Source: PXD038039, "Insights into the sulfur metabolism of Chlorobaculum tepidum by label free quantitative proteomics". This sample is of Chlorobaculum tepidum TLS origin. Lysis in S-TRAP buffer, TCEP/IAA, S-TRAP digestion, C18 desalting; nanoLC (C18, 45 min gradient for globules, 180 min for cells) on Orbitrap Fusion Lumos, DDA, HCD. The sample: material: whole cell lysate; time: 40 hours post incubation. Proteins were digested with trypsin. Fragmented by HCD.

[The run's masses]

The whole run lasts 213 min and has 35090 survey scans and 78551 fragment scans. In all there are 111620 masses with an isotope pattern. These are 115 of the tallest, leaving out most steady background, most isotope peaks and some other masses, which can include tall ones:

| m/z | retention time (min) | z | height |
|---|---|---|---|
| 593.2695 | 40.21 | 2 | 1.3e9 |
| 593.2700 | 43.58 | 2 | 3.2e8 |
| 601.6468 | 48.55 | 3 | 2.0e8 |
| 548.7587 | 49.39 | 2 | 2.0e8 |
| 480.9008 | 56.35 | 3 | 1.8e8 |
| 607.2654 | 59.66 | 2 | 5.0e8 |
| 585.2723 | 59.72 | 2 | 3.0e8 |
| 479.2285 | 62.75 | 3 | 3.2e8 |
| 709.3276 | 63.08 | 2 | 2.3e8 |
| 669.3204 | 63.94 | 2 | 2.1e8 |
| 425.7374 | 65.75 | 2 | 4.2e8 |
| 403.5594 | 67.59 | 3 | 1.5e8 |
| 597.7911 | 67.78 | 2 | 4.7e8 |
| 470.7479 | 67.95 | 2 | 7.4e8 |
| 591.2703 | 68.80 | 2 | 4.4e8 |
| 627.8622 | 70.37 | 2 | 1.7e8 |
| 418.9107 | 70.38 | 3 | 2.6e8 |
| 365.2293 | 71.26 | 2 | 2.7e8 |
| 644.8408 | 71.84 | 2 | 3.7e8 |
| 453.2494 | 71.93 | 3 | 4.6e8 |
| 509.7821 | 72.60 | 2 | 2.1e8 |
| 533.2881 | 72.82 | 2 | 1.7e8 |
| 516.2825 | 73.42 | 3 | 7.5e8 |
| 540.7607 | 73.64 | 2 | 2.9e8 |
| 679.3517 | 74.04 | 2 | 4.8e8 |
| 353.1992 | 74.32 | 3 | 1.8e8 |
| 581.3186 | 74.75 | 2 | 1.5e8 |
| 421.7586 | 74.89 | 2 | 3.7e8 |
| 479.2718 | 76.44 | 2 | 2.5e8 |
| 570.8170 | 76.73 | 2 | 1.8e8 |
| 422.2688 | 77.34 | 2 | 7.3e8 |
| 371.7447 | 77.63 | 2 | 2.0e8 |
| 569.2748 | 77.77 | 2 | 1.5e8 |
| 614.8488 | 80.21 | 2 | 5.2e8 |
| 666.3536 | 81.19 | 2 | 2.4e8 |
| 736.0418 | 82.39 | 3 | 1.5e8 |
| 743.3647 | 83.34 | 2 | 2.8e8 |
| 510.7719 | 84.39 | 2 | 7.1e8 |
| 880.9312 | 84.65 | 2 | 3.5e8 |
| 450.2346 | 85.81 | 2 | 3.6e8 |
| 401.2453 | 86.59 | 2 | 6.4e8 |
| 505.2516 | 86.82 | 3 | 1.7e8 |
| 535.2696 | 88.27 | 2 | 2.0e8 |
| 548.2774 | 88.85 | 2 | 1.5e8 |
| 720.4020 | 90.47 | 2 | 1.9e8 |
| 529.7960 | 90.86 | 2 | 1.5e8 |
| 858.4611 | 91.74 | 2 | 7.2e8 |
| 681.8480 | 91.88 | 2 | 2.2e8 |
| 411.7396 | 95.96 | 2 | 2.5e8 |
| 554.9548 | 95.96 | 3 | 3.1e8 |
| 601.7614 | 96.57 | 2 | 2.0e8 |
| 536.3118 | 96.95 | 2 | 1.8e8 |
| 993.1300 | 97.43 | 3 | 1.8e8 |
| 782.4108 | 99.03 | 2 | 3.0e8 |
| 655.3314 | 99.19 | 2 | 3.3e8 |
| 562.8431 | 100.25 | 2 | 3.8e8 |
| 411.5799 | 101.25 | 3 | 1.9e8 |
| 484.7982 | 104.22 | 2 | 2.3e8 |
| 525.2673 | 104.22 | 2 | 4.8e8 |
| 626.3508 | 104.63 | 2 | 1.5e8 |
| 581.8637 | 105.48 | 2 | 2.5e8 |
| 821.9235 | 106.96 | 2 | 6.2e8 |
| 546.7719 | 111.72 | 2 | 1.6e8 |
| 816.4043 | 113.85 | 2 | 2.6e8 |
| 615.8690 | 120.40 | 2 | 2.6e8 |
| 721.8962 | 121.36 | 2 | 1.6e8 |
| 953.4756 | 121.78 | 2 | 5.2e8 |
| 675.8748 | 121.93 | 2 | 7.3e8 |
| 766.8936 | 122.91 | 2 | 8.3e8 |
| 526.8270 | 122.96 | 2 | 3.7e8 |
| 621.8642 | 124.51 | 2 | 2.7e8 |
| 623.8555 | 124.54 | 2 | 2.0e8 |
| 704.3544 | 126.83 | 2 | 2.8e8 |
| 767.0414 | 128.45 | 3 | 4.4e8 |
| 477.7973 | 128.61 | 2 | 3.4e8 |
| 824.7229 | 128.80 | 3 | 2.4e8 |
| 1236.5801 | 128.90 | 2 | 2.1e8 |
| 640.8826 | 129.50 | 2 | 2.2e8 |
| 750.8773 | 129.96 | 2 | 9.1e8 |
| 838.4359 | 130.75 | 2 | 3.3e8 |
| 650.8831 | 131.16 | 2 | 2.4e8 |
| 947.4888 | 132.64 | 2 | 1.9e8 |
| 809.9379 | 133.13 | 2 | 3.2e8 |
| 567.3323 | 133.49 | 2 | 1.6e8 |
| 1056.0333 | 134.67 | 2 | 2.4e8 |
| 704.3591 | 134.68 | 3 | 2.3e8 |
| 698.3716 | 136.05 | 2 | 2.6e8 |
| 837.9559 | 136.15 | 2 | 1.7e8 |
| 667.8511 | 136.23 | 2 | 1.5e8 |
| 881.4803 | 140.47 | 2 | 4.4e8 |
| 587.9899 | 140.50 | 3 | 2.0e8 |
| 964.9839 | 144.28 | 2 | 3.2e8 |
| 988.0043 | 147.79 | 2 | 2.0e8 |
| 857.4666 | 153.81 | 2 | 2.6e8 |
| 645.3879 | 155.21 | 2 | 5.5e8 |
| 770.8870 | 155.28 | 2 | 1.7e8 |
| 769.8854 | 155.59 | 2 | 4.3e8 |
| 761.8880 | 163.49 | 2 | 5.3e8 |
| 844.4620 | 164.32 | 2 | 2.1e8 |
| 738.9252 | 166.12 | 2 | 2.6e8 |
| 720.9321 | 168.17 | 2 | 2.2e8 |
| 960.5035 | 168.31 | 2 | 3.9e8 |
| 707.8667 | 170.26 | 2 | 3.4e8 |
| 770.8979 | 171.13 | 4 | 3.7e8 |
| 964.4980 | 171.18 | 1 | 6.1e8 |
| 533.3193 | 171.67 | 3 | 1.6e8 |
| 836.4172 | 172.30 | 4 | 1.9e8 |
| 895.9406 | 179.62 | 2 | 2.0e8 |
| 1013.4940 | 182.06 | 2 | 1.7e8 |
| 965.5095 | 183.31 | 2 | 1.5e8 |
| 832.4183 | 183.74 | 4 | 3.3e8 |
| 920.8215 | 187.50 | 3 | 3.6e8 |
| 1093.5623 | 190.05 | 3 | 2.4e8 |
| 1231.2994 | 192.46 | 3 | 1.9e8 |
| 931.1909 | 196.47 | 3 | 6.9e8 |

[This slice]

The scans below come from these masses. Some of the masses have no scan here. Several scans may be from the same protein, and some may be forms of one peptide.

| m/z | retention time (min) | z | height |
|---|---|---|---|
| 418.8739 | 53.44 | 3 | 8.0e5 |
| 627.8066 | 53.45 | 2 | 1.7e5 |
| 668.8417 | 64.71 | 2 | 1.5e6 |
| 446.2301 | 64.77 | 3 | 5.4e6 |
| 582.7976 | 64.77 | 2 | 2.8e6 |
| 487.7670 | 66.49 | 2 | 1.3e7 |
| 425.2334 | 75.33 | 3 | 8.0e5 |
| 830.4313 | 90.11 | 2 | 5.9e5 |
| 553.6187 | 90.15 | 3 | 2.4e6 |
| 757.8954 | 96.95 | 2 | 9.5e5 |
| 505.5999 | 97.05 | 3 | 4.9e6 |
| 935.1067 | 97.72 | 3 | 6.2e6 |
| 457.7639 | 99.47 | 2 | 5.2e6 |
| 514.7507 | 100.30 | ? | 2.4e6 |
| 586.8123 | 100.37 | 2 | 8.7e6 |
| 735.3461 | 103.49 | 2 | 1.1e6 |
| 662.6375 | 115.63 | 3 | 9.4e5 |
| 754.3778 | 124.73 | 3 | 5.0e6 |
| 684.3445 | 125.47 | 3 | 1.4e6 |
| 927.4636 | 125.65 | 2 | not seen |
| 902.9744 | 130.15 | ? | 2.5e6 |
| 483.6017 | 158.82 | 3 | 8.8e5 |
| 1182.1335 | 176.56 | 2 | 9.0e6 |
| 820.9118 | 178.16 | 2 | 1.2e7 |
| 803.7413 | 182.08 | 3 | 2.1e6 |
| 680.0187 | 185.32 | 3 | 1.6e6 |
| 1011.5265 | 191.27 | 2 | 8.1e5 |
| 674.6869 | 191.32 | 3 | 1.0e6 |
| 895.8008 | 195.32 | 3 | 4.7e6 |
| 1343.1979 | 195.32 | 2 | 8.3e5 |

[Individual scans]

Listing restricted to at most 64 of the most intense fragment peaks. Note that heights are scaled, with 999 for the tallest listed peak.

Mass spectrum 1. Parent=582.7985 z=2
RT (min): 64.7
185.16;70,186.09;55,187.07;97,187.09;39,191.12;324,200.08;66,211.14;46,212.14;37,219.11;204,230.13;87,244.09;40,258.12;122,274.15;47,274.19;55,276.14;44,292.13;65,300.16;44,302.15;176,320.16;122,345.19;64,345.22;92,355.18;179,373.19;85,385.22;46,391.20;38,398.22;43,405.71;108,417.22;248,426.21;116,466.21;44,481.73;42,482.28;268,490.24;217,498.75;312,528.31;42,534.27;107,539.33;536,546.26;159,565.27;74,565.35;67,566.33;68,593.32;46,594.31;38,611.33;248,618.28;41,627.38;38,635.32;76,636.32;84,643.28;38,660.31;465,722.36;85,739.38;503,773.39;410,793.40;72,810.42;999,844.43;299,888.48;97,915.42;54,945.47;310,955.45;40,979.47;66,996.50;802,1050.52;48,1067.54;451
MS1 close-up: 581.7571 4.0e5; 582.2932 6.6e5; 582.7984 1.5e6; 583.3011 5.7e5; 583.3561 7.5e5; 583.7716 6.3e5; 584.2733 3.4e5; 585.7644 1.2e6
Top hit: PAWAQEHAVR, probability 0.99
Assigned peaks: 810.42: y7, 996.50: y8, 739.38: y6, 1067.54: y9, 498.75: y8++, 482.28: y4, 611.33: y5, 490.24: y8-NH3++, 355.18: b3, 258.12: internal AW, 426.21: b4, 405.71: y7++, 534.27: y9++, 345.22: y3, 230.13: internal AW-CO, 722.36: y6-NH3, 793.40: y7-NH3, 979.47: y8-NH3, 274.19: y2, 1050.52: y9-NH3, 593.32: y5-H2O, 466.21: internal AQEH, 398.22: a4

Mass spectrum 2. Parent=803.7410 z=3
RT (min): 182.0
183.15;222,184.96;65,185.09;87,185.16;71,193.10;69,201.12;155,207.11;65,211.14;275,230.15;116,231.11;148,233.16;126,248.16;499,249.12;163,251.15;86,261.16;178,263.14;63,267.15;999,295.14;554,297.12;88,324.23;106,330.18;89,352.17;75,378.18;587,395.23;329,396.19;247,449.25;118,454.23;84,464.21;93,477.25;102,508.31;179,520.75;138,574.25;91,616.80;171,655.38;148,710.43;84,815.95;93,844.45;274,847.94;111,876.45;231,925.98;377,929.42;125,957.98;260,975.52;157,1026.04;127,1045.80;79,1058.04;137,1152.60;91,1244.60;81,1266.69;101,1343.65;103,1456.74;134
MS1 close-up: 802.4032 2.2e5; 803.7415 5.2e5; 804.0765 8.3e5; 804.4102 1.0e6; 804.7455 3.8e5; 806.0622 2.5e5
Top hit: FFTVYGPWGRPDM[Oxidation]ALFLFTK, probability 0.90
Assigned peaks: 267.15: a2, 378.18: b3-H2O, 295.14: b2, 248.16: y2, 925.98: y16-CH4SO++, 395.23: y3, 844.45: y15-CH4SO++, 957.98: y16++, 396.19: b3, 876.45: y15++, 508.31: y4, 261.16: internal LF, 249.12: internal FT, 201.12: internal TV, 655.38: y5, 231.11: internal FT-H2O, 1058.04: y18++, 1026.04: y18-CH4SO++, 233.16: internal LF-CO, 230.15: y2-H2O, 847.94: y14++, 477.25: b4-H2O, 263.14: internal VY

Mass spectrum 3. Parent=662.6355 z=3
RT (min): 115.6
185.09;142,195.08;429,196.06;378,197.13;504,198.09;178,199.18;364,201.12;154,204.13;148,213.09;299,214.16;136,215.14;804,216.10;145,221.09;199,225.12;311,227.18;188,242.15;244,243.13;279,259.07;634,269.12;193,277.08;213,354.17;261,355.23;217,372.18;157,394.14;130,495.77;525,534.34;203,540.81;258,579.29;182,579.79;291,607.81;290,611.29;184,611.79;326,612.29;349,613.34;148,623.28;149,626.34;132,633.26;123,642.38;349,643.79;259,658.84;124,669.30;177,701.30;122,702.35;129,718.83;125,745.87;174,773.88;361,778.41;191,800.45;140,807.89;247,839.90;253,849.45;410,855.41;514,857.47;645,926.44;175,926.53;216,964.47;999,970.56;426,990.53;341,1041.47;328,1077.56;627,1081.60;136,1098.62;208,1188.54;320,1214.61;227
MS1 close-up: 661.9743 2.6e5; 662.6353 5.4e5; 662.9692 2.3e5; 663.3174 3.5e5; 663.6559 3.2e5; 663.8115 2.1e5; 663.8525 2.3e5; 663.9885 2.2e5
Top hit: EM[Oxidation]YGSSTHLDADELFVR, probability 0.99
Assigned peaks: 964.47: y8, 259.07: b2-H2O, 1077.56: y9, 855.41: y15++, 849.45: y7, 773.88: y14++, 213.09: b2-CH4SO, 607.81: y10++, 1214.61: y10, 277.08: b2, 534.34: y4, 778.41: y6
Probably co-isolated: GASAVETALFDANDTVNHR (3+, m/z 663.32): 216.10: b3, 626.34: y5, 926.44: y8, 1041.47: y9, 1188.54: y10

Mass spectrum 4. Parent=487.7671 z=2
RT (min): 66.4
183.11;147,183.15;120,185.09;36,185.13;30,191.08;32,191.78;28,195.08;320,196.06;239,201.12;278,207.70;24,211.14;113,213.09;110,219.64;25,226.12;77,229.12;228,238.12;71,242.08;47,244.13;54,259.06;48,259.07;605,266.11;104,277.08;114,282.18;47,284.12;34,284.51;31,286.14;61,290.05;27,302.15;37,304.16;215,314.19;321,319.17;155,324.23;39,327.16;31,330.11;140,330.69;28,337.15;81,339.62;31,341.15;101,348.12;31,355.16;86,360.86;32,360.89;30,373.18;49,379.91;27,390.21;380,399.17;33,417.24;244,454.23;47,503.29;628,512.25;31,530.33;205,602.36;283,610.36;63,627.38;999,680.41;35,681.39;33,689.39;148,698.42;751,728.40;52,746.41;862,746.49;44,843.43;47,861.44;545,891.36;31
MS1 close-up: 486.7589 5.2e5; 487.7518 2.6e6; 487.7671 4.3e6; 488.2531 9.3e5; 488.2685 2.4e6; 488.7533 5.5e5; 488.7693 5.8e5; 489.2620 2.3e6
Top hit: LDGSVLAGSR, probability 0.99
Assigned peaks: 746.41: y8, 503.29: y5, 861.44: y9, 390.21: y4, 602.36: y6, 201.12: a2, 229.12: b2, 319.17: y3, 689.39: y7, 355.16: b4-H2O, 226.12: internal GSV-H2O, 286.14: b3, 244.13: internal GSV, 728.40: y8-H2O, 373.18: y4-NH3, 843.43: y9-H2O, 454.23: b5-H2O, 302.15: y3-NH3
Probably co-isolated: EM[Oxidation]APLIER (2+, m/z 487.75): 277.08: b2, 304.16: y2, 348.12: b3, 417.24: y3, 530.33: y4, 627.38: y5, 698.42: y6

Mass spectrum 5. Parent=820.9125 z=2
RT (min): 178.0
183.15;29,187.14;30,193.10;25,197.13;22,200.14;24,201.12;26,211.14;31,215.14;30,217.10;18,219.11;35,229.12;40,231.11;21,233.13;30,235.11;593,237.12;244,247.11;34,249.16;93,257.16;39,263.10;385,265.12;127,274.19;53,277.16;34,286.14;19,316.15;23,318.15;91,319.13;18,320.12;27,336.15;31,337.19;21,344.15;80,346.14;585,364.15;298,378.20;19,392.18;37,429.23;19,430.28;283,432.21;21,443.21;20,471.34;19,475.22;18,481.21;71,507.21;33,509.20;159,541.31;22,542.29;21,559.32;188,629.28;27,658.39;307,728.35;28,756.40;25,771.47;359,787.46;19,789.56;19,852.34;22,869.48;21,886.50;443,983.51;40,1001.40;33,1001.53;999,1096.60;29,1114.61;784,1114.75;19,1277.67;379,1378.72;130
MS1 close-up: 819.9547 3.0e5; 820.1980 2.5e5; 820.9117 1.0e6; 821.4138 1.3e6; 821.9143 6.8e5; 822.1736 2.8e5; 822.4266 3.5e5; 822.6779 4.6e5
Top hit: DFTYIDDIVEGVVR, probability 0.99
Assigned peaks: 1001.53: y9, 1114.61: y10, 235.11: a2, 346.14: b3-H2O, 886.50: y8, 263.10: b2, 1277.67: y11, 771.47: y7, 658.39: y6, 364.15: b3, 430.28: y4, 237.12: internal TY-CO, 559.32: y5, 509.20: b4-H2O, 1378.72: y12, 265.12: internal TY, 249.16: internal YI-CO, 344.15: internal IDD, 274.19: y2, 229.12: internal ID, 983.51: y9-H2O, 257.16: y2-NH3, 392.18: internal YID, 277.16: internal YI, 247.11: internal TY-H2O, 507.21: internal YIDD, 336.15: a3, 1096.60: y10-H2O, 201.12: internal ID-CO, 852.34: b7-H2O, 541.31: y5-H2O, 542.29: y5-NH3, 869.48: y8-NH3, 443.21: internal DDIV, 286.14: internal VEG, 378.20: internal TYI

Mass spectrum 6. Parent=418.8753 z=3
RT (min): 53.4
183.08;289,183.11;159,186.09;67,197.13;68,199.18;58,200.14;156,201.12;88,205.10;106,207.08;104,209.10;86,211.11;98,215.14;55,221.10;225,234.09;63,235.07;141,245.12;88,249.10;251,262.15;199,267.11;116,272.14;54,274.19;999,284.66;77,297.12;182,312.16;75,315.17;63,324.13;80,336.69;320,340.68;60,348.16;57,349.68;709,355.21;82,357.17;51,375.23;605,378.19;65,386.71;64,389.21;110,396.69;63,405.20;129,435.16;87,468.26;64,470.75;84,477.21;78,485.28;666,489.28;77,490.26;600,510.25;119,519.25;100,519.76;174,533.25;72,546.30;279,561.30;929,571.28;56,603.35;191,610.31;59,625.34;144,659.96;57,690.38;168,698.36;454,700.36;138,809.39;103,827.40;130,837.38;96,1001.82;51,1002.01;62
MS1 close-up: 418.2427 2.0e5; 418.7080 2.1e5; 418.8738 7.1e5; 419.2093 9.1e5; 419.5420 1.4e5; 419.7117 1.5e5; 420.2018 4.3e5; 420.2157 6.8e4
Top hit: EANLEHADLSR, probability 0.99
Assigned peaks: 561.30: y5, 349.68: y6++, 375.23: y3, 490.26: y4, 698.36: y6, 183.08: b2-H2O, 249.10: internal EH-H2O, 262.15: y2, 297.12: b3-H2O, 183.11: internal LS-H2O, 827.40: y7, 405.20: y7-H2O++, 267.11: internal EH, 809.39: y7-H2O, 519.25: y9-NH3++, 245.12: y2-NH3, 201.12: internal LS, 209.10: internal HA, 470.75: y8++, 324.13: internal HAD, 186.09: internal AN, 340.68: y6-H2O++, 357.17: internal NLE

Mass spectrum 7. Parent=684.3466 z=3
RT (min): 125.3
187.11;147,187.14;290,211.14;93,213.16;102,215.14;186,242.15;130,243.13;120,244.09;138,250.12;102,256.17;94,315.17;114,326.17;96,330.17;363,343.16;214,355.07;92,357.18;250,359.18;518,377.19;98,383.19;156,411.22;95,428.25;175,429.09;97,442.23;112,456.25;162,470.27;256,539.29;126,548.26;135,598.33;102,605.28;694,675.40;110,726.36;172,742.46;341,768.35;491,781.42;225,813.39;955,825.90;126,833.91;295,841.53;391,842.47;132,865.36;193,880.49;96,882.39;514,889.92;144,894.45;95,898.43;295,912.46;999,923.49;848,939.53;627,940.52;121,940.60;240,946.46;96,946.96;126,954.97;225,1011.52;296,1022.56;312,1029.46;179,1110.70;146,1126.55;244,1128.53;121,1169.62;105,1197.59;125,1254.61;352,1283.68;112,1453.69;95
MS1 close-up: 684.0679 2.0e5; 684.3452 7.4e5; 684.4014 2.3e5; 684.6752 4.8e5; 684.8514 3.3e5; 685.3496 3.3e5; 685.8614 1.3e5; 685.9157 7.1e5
Top hit: AALEGRPIDVFNYGNMQR, probability 0.90
Assigned peaks: 923.49: b9, 605.28: y5, 882.39: y7, 768.35: y6, 1022.56: b10, 898.43: y15++, 833.91: y14++, 954.97: y16++, 865.36: y7-NH3, 1029.46: y8, 889.92: y15-NH3++, 548.26: y4, 946.96: y16-NH3++ 13C, 1128.53: y9, 1283.68: b12, 442.23: b5, 1169.62: b11, 598.33: b6, 946.46: y16-NH3++, 326.17: internal PID, 1453.69: y12, 256.17: b3

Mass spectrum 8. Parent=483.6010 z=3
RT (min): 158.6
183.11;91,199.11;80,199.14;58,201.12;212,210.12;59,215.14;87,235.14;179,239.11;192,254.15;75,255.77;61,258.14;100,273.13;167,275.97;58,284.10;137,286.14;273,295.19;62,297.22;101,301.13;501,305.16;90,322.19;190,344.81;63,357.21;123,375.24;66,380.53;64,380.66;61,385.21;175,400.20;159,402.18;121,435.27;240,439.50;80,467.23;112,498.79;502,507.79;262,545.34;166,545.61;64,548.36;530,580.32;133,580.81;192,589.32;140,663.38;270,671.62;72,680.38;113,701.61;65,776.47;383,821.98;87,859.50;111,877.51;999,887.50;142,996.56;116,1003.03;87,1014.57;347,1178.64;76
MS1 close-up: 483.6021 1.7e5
Top hit: ATVYHTLDLLFR, probability 0.99
Assigned peaks: 877.51: y7, 548.36: y4, 498.79: y8-H2O++, 301.13: internal YH, 776.47: y6, 1014.57: y8, 663.38: y5, 507.79: y8++, 435.27: y3, 201.12: internal TV, 580.81: y9-NH3++, 239.11: internal HT, 322.19: y2, 273.13: internal YH-CO, 400.20: internal VYH, 589.32: y9++, 580.32: y9-H2O++, 402.18: internal YHT, 996.56: y8-H2O, 680.38: y11-H2O++, 467.23: internal HTLD, 859.50: y7-H2O, 183.11: internal TV-H2O, 305.16: y2-NH3, 215.14: internal TL, 254.15: b3-H2O

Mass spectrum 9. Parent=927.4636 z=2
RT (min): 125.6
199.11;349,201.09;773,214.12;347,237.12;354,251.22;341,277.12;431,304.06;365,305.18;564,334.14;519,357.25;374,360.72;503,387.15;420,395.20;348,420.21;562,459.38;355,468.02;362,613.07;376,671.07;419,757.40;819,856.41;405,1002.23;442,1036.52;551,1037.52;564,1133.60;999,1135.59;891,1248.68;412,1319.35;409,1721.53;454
Top hit: AEFEGAIVSSETVLDTGK at M+1, probability 0.90
Assigned peaks: 1135.59: y11, 201.09: b2, 1037.52: y10 13C, 305.18: y3, 420.21: y4, 1036.52: y10, 334.14: internal FEG

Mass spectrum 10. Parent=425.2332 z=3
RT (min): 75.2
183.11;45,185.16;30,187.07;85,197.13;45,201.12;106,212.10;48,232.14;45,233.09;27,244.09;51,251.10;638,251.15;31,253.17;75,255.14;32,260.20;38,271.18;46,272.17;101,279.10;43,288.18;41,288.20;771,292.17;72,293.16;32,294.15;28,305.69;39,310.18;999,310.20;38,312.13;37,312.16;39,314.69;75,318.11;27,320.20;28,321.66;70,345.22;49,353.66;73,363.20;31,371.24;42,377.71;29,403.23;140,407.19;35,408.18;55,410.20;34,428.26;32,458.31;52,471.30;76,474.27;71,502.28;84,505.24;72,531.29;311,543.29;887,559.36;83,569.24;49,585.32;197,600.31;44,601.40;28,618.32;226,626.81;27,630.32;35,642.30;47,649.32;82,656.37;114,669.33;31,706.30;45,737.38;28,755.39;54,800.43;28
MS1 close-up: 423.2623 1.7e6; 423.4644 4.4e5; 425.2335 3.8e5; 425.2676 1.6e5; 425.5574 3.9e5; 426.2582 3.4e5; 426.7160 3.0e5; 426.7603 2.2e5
Top hit: LRGTDLSGADLR, probability 0.99
Assigned peaks: 543.29: b5, 288.20: y2, 531.29: y5, 618.32: y6, 403.23: y3, 656.37: b6, 253.17: b2-NH3, 474.27: y4, 244.09: internal GAD, 271.18: y2-NH3, 600.31: y6-H2O, 428.26: b4, 363.20: b7-H2O++, 800.43: b8

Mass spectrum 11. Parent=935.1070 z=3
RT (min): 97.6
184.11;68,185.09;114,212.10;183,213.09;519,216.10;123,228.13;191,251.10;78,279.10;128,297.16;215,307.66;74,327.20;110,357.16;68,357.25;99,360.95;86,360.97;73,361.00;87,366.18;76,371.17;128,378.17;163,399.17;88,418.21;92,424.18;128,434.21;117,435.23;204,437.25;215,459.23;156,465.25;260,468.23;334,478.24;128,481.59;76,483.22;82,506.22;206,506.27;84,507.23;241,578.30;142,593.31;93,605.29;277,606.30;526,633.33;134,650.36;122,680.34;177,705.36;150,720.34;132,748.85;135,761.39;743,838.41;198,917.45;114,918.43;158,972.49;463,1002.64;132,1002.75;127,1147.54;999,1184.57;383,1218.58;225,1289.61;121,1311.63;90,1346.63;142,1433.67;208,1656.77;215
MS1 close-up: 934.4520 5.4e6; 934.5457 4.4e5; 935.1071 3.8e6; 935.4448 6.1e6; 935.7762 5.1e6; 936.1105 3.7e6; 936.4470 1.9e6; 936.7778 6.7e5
Top hit: VLDHPAQPNPDWSGAAPDPGTSSAPYR, probability 0.99
Assigned peaks: 1147.54: y11, 761.39: b7, 213.09: internal PD, 972.49: b9, 1184.57: b11, 468.23: y9++, 465.25: b4, 1218.58: y12, 1656.77: b16, 437.25: a4, 297.16: y5++, 1433.67: y15, 435.23: y3, 838.41: y8, 212.10: internal PN, 680.34: y6, 918.43: y9-NH3, 459.23: y9-H2O++, 1346.63: y14, 748.85: b14-H2O++, 633.33: b6, 720.34: b13-H2O++, 424.18: internal PNPD, 478.24: b9-NH3++, 216.10: internal SGA, 1289.61: y13, 434.21: internal HPAQ, 185.09: internal PD-CO, 917.45: y9-H2O, 593.31: y5, 418.21: y3-NH3, 399.17: internal PDW, 506.27: y4, 366.18: internal LDH, 184.11: internal PN-CO

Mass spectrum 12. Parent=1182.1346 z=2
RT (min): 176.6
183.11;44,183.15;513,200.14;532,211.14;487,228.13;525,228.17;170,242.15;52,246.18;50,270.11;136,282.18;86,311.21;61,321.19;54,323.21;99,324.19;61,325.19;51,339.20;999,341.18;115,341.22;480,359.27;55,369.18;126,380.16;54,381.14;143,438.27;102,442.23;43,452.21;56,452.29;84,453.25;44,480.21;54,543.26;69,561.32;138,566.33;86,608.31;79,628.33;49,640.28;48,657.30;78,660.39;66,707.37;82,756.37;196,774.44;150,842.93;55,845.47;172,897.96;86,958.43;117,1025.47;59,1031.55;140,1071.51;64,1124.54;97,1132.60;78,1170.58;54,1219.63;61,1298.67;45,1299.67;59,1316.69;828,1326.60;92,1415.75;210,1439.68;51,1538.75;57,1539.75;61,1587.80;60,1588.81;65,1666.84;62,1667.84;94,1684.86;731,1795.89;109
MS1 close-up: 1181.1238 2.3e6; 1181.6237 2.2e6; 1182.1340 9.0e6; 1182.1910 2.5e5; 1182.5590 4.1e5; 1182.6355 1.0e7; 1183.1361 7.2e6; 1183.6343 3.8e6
Top hit: NLLPIQPGDVPSTWANVSDLVK, probability 0.99
Assigned peaks: 339.20: internal PIQ, 1316.69: y12, 1684.86: y16, 200.14: a2, 228.13: b2, 183.15: internal LP-CO, 211.14: internal LP, 341.22: b3, 1415.75: y13, 845.47: y8, 228.17: y2-H2O, 774.44: y7, 1031.55: y9, 561.32: y5, 270.11: internal PGD, 369.18: internal PGDV, 1795.89: y17-NH3, 438.27: b4, 323.21: b3-H2O, 1667.84: y16-NH3, 897.96: y17-H2O++, 452.29: internal LPIQ, 608.31: internal PIQPGD, 657.30: internal PSTWAN, 1132.60: y10, 543.26: internal PSTWA, 660.39: y6, 1588.81: y15 13C, 1666.84: y16-H2O, 1219.63: y11, 324.19: b3-NH3, 1587.80: y15, 1299.67: y12-NH3, 842.93: y16++, 359.27: y3, 242.15: internal IQ, 246.18: y2, 1298.67: y12-H2O

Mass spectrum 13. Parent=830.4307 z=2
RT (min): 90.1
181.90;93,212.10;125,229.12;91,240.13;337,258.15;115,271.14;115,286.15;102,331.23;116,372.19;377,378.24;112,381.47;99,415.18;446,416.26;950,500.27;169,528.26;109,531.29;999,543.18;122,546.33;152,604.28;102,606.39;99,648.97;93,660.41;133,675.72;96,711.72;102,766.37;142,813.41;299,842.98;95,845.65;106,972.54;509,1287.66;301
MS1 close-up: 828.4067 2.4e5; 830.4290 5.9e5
Top hit: EKNPSMPTDLSGAALK at M+1, probability 0.85
Assigned peaks: 972.54: y10, 372.19: b3, 240.13: b2-H2O, 1287.66: y13, 546.33: y6, 331.23: y3, 258.15: b2

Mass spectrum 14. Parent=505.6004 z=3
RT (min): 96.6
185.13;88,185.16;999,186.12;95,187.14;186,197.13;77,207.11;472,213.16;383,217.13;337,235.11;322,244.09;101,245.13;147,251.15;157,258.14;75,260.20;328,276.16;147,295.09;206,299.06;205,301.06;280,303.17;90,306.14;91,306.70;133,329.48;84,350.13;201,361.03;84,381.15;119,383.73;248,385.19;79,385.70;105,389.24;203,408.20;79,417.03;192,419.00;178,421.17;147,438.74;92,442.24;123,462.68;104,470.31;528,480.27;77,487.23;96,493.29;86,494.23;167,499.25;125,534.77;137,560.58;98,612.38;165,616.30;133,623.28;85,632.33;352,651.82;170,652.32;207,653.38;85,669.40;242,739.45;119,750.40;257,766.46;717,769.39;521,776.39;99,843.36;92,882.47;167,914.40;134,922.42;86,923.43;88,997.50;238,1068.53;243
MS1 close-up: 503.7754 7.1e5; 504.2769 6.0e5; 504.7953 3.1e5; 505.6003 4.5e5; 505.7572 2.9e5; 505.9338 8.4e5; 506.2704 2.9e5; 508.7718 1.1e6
Top hit: VLAYADLHGADLEK, probability 0.99
Assigned peaks: 185.16: a2, 769.39: y7, 213.16: b2, 632.33: y6, 1068.53: y10, 997.50: y9, 652.32: y12++ 13C, 389.24: y3, 350.13: internal YAD, 651.82: y12++, 882.47: y8, 421.17: internal AYAD, 276.16: y2, 534.77: y10++, 616.30: y11++, 499.25: y9++, 442.24: b8++, 381.15: internal HGAD, 244.09: internal GAD, 306.14: internal AYA, 385.19: y7++, 258.14: y2-H2O

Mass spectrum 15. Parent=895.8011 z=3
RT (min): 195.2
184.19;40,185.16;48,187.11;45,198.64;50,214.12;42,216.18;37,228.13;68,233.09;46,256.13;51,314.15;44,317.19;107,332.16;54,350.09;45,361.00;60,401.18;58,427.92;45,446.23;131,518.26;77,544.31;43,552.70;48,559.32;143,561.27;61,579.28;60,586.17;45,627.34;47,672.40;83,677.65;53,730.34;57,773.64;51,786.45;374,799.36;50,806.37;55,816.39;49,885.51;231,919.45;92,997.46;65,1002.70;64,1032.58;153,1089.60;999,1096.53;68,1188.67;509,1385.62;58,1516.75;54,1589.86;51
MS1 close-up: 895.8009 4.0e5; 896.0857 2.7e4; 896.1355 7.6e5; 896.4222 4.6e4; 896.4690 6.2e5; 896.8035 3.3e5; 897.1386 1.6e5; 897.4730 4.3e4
Top hit: YSLTNPASYVSSNIVGFVNLLEAAR, probability 0.99
Assigned peaks: 1089.60: y10, 1188.67: y11, 786.45: y7, 885.51: y8, 1032.58: y9, 559.32: y5, 446.23: y4, 317.19: y3, 672.40: y6, 518.26: internal PASYV, 228.13: internal NI, 1096.53: b10, 997.46: b9, 561.27: b5-H2O, 579.28: b5, 730.34: b7-NH3, 1589.86: y15, 256.13: internal PAS, 816.39: b8-H2O, 233.09: b2-H2O, 187.11: internal VS, 214.12: internal VN

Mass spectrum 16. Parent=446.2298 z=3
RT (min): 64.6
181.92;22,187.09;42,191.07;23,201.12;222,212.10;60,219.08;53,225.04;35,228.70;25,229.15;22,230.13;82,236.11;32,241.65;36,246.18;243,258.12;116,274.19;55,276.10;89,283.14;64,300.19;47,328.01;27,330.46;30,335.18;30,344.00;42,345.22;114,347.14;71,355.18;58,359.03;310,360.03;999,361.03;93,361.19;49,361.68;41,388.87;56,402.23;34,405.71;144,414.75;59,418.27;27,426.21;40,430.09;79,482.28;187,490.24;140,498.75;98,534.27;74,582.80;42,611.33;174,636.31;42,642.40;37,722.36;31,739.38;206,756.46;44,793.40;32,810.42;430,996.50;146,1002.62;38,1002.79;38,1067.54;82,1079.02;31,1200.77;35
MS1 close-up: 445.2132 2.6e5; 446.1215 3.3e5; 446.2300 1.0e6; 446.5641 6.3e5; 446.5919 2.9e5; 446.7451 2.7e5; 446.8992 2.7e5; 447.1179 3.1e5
Compared with scan 1, the neutral mass is about 172.09 Da heavier. Shared peaks include scan 1's y5, y6, y7, y7++, y8, y8++, y9 and y9++.
Top hit: ATPAWAQEHAVR, probability 0.99
Assigned peaks: 810.42: y7, 739.38: y6, 482.28: y4, 611.33: y5, 996.50: y8, 405.71: y7++, 490.24: y8-NH3++, 345.22: y3, 498.75: y8++, 1067.54: y9, 534.27: y9++, 355.18: internal PAW, 388.87: y10+++, 274.19: y2, 361.19: y6-H2O++, 582.80: y10++, 361.68: y6-NH3++, 426.21: internal PAWA, 241.65: y4++, 793.40: y7-NH3, 722.36: y6-NH3

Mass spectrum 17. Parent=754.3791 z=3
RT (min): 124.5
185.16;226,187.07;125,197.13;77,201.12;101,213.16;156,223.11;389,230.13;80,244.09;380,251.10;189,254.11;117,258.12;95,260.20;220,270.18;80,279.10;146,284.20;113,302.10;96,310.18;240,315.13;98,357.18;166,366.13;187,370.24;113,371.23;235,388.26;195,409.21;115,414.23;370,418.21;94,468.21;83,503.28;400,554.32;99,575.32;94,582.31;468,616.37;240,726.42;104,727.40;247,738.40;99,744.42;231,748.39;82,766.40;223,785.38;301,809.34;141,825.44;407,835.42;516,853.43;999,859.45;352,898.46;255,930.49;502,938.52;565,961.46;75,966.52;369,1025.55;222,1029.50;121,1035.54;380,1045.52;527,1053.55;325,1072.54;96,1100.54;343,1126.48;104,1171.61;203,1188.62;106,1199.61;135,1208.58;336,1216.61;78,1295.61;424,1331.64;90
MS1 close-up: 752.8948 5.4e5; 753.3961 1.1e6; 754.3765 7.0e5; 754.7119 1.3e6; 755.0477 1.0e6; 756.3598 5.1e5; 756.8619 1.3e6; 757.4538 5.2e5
Top hit: AWRPAPSSISYDADQLDQLK, probability 0.99
Assigned peaks: 853.43: b8, 938.52: a9, 1045.52: y9, 835.42: b8-H2O, 930.49: y8, 582.31: b5, 1295.61: y11, 825.44: a8, 503.28: y4, 223.11: internal SY-CO, 244.09: internal DQ, 1035.54: b10-H2O, 414.23: b3, 966.52: b9, 859.45: y7, 1208.58: y10, 1053.55: b10, 727.40: y6-NH3, 616.37: y5, 371.23: y3-NH3, 744.42: y6, 766.40: b7, 1025.55: a10, 260.20: y2, 388.26: y3, 251.10: internal SY, 366.13: internal SYD, 357.18: internal DQL, 279.10: internal YD, 187.07: internal DA, 370.24: y3-H2O, 1188.62: a11, 726.42: y6-H2O, 201.12: internal SI, 554.32: a5, 315.13: internal ADQ, 302.10: internal DAD, 258.12: b2, 418.21: b8-H2O++, 1331.64: b12, 230.13: a2, 1216.61: b11

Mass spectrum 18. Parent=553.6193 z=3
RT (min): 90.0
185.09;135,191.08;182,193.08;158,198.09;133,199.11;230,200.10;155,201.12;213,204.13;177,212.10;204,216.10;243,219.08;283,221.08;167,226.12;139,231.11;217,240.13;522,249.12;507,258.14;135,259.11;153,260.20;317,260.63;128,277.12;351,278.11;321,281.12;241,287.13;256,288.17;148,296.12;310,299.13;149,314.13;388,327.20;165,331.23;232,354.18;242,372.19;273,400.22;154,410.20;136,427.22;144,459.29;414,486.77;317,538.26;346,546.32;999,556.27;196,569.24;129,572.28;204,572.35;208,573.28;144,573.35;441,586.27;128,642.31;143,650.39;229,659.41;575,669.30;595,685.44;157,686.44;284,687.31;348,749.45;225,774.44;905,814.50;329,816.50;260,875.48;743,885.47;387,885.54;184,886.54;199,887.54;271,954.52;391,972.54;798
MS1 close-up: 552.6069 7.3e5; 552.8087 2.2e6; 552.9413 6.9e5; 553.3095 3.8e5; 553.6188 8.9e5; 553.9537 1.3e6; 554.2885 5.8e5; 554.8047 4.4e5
Top hit: EKNPSMPTDLSGAALK, probability 0.99
Assigned peaks: 546.32: y6, 774.44: y8, 972.54: y10, 875.48: y9, 669.30: b6-H2O, 659.41: y7, 240.13: b2-H2O, 459.29: y5, 954.52: y10-H2O, 314.13: internal PTD, 687.31: b6, 538.26: b5-H2O, 260.20: y2, 486.77: y10++, 296.12: internal PTD-H2O, 219.08: internal SM, 372.19: b3, 287.13: internal SGAA, 216.10: internal SGA, 354.18: b3-H2O, 281.12: internal NPS-H2O, 331.23: y3, 199.11: internal PT, 201.12: internal LS, 212.10: internal NP, 556.27: b5, 191.08: internal SM-CO, 200.10: internal GAA, 299.13: internal NPS, 427.22: internal PTDL, 226.12: b4-H2O++, 185.09: internal PS, 258.14: b2, 198.09: internal SGA-H2O

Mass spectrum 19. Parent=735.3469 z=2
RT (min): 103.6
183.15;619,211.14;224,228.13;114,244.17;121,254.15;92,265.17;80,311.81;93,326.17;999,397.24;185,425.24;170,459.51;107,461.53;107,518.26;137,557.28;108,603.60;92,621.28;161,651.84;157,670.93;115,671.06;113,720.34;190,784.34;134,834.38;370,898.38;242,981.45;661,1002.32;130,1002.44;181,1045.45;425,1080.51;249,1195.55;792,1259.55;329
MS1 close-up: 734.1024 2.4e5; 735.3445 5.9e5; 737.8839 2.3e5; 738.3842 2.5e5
Top hit: PIDVFNYGNM[Oxidation]QR, probability 0.99
Assigned peaks: 326.17: b3, 1195.55: y10-CH4SO, 981.45: y8-CH4SO, 183.15: a2, 1045.45: y8, 834.38: y7-CH4SO, 1259.55: y10, 898.38: y7, 211.14: b2, 720.34: y6-CH4SO, 397.24: a4, 425.24: b4, 621.28: y5, 784.34: y6, 557.28: y5-CH4SO

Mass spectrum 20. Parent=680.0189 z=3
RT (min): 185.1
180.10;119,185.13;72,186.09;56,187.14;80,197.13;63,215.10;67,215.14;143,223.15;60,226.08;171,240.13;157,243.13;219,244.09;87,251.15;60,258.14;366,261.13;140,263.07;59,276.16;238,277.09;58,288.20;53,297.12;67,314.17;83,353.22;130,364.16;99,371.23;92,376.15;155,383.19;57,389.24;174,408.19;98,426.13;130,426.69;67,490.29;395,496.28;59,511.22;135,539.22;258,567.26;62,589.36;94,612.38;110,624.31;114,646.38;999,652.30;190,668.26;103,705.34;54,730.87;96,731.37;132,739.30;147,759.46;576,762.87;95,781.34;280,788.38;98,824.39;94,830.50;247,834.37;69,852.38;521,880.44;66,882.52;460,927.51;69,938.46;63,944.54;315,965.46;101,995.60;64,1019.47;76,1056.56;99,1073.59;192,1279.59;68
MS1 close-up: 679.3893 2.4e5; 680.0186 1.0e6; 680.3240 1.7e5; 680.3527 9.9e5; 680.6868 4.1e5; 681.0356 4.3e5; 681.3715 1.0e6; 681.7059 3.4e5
Top hit: LM[Oxidation]DYIEALENALGVTIEK, probability 0.99
Assigned peaks: 646.38: y6, 759.46: y7, 852.38: b7, 490.29: y4, 258.14: y2-H2O, 944.54: y9, 781.34: b6, 539.22: b4, 830.50: y8, 276.16: y2, 243.13: internal IE, 1073.59: y10, 652.30: b5, 389.24: y3, 226.08: internal EN-H2O, 376.15: b3, 215.14: internal TI, 261.13: b2, 511.22: a4, 426.13: internal M[Oxidation]DY, 624.31: a5, 965.46: b8, 1056.56: y10-NH3, 788.38: b7-CH4SO, 824.39: a7, 589.36: y5, 371.23: y3-H2O, 244.09: internal EN, 314.17: internal IEA, 187.14: internal TI-CO, 185.13: internal AL, 927.51: y9-NH3, 834.37: b7-H2O, 1279.59: b11, 197.13: b2-CH4SO, 263.07: internal M[Oxidation]D, 186.09: internal NA

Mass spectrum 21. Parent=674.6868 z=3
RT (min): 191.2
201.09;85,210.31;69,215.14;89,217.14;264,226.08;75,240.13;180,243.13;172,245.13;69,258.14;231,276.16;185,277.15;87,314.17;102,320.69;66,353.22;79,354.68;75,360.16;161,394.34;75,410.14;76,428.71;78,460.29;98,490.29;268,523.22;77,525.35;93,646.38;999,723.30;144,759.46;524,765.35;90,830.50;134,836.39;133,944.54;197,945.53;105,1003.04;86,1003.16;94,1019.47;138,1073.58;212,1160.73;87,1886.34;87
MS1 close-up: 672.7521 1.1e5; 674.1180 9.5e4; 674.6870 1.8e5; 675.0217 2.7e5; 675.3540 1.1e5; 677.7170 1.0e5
Against scan 20, this peptide measures about 16.00 Da lighter. Recurring here: scan 20's y2, y4, y6, y7, y8, y9 and y10. Shifted by that mass: scan 20's b2 to 245.13, b3 to 360.16, b4 to 523.22, b6 to 765.35, b7 to 836.39.
Top hit: LMDYIEALENALGVTIEK, probability 0.99
Assigned peaks: 646.38: y6, 759.46: y7, 490.29: y4, 217.14: a2, 258.14: y2-H2O, 1073.58: y10, 944.54: y9, 276.16: y2, 243.13: internal IE, 360.16: b3, 830.50: y8, 836.39: b7, 314.17: internal IEA, 765.35: b6, 215.14: internal TI, 277.15: internal YI, 201.09: internal EA, 523.22: b4, 410.14: internal MDY, 245.13: b2

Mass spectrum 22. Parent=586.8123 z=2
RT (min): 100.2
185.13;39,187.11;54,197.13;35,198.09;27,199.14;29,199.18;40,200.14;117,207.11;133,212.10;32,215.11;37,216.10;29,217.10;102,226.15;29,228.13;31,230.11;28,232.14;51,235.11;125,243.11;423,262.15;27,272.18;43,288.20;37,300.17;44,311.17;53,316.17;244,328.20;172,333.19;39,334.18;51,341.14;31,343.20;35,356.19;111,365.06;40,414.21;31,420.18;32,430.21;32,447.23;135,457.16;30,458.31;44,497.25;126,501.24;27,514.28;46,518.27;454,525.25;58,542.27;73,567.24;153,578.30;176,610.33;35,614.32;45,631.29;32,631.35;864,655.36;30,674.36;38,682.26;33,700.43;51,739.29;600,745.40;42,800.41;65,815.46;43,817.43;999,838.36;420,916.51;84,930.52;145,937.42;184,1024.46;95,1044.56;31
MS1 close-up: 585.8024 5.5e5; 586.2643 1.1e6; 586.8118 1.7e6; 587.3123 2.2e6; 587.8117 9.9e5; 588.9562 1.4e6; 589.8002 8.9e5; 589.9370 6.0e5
Top hit: GANLWLANTGR, probability 0.99
Assigned peaks: 817.43: y7, 631.35: y6, 518.27: y5, 243.11: b3, 316.17: y3-NH3, 578.30: precursor-NH3++, 328.20: a4, 930.52: y8, 447.23: y4, 200.14: internal NL-CO, 356.19: b4, 542.27: b5, 800.41: y7-NH3, 525.25: b5-NH3, 232.14: y2, 514.28: a5, 614.32: y6-NH3, 300.17: internal LW, 272.18: internal LW-CO, 185.13: internal LA, 333.19: y3, 215.11: a3, 430.21: y4-NH3, 228.13: internal NL, 1044.56: y9, 414.21: internal NLW, 655.36: b6, 216.10: internal NT, 198.09: internal NT-H2O, 501.24: y5-NH3
Probably co-isolated: QETDLELLGR (2+, m/z 587.31): 458.31: y4, 700.43: y6, 815.46: y7, 916.51: y8

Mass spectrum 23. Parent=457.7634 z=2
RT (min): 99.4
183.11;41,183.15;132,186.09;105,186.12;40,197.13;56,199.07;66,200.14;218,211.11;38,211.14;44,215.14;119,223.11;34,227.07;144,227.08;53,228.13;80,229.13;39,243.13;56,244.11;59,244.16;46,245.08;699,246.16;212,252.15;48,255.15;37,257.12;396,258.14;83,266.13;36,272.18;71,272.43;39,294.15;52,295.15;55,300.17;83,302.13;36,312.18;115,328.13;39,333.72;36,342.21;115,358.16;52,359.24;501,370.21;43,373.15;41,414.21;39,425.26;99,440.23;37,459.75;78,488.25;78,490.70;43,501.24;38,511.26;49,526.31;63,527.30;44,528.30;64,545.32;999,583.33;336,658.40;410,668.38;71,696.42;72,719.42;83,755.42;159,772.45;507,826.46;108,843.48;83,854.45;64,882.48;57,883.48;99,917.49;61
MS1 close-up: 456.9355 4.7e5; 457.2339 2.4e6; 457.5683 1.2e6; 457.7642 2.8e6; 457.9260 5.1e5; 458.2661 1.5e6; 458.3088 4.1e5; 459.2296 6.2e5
Top hit: AANLWLAR, probability 0.99
Assigned peaks: 545.32: y4, 772.45: y6, 359.24: y3, 658.40: y5, 257.12: b3, 200.14: internal NL-CO, 246.16: y2, 755.42: y6-NH3, 342.21: y3-NH3, 826.46: y7-NH3, 186.09: internal AN, 300.17: internal LW, 843.48: y7, 228.13: internal NL, 272.18: internal LW-CO, 528.30: y4-NH3, 370.21: b4, 414.21: internal NLW, 229.13: a3

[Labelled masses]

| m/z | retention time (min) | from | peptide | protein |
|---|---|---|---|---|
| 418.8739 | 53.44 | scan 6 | EANLEHADLSR | Pentapeptide repeat family protein (Q8KDX6) |
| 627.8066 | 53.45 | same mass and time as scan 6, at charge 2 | EANLEHADLSR | Pentapeptide repeat family protein (Q8KDX6) |
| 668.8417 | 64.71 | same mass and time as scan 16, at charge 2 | ATPAWAQEHAVR | Pentapeptide repeat family protein (Q8KDX6) |
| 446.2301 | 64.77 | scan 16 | ATPAWAQEHAVR | Pentapeptide repeat family protein (Q8KDX6) |
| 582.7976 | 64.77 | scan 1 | PAWAQEHAVR | Pentapeptide repeat family protein (Q8KDX6) |
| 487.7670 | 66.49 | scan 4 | LDGSVLAGSR | Pentapeptide repeat family protein (Q8KDX6) |
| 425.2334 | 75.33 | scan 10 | LRGTDLSGADLR | Pentapeptide repeat family protein (Q8KDX6) |
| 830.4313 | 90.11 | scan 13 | EKNPSMPTDLSGAALK at M+1 | Pentapeptide repeat family protein (Q8KDX6) |
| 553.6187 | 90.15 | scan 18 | EKNPSMPTDLSGAALK | Pentapeptide repeat family protein (Q8KDX6) |
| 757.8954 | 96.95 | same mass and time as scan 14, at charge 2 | VLAYADLHGADLEK | Pentapeptide repeat family protein (Q8KDX6) |
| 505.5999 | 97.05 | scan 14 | VLAYADLHGADLEK | Pentapeptide repeat family protein (Q8KDX6) |
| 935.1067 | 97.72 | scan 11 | VLDHPAQPNPDWSGAAPDPGTSSAPYR | NAD-dependent epimerase/dehydratase family protein (Q8KFU2) |
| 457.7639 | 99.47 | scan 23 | AANLWLAR | Pentapeptide repeat family protein (Q8KDX6) |
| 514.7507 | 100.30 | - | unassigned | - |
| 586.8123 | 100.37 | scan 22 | GANLWLANTGR | Pentapeptide repeat family protein (Q8KDX6) |
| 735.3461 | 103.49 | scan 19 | PIDVFNYGNM[Oxidation]QR | NAD-dependent epimerase/dehydratase family protein (Q8KFU2) |
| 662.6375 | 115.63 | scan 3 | EM[Oxidation]YGSSTHLDADELFVR | Ferric uptake regulation protein (Q8KCG6) |
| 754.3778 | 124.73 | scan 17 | AWRPAPSSISYDADQLDQLK | Pentapeptide repeat family protein (Q8KDX6) |
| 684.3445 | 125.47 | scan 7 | AALEGRPIDVFNYGNMQR | NAD-dependent epimerase/dehydratase family protein (Q8KFU2) |
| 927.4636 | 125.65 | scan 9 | AEFEGAIVSSETVLDTGK at M+1 | Pentapeptide repeat family protein (Q8KDX6) |
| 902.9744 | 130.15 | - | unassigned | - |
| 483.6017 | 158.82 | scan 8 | ATVYHTLDLLFR | Ferric uptake regulation protein (Q8KCG6) |
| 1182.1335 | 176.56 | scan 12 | NLLPIQPGDVPSTWANVSDLVK | NAD-dependent epimerase/dehydratase family protein (Q8KFU2) |
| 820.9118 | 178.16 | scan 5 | DFTYIDDIVEGVVR | NAD-dependent epimerase/dehydratase family protein (Q8KFU2) |
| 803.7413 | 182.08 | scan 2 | FFTVYGPWGRPDM[Oxidation]ALFLFTK | NAD-dependent epimerase/dehydratase family protein (Q8KFU2) |
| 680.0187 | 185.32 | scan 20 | LM[Oxidation]DYIEALENALGVTIEK | NAD-dependent epimerase/dehydratase family protein (Q8KFU2) |
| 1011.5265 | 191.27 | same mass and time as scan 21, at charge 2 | LMDYIEALENALGVTIEK | NAD-dependent epimerase/dehydratase family protein (Q8KFU2) |
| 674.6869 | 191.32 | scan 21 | LMDYIEALENALGVTIEK | NAD-dependent epimerase/dehydratase family protein (Q8KFU2) |
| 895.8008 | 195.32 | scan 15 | YSLTNPASYVSSNIVGFVNLLEAAR | NAD-dependent epimerase/dehydratase family protein (Q8KFU2) |
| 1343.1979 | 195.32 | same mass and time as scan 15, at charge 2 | YSLTNPASYVSSNIVGFVNLLEAAR | NAD-dependent epimerase/dehydratase family protein (Q8KFU2) |

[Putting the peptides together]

- Scans 1, 4, 6, 9, 10, 13, 14, 16, 17, 18, 22 and 23: 11 peptides of Pentapeptide repeat family protein (CT0918, Q8KDX6). These scans cover residues 3-18, 57-66, 107-129, 134-141, 231-250, 279-292, 332-360 and 362-373 of its 382 residues.
- Scans 2, 5, 7, 11, 12, 15, 19, 20 and 21: 8 peptides of NAD-dependent epimerase/dehydratase family protein (CT0230, Q8KFU2). These scans cover residues 106-130, 194-272 and 284-323 of its 350 residues.
- Scans 3 and 8: 2 peptides of Ferric uptake regulation protein (CT1455, Q8KCG6). These scans cover residues 37-53 and 64-75 of its 163 residues.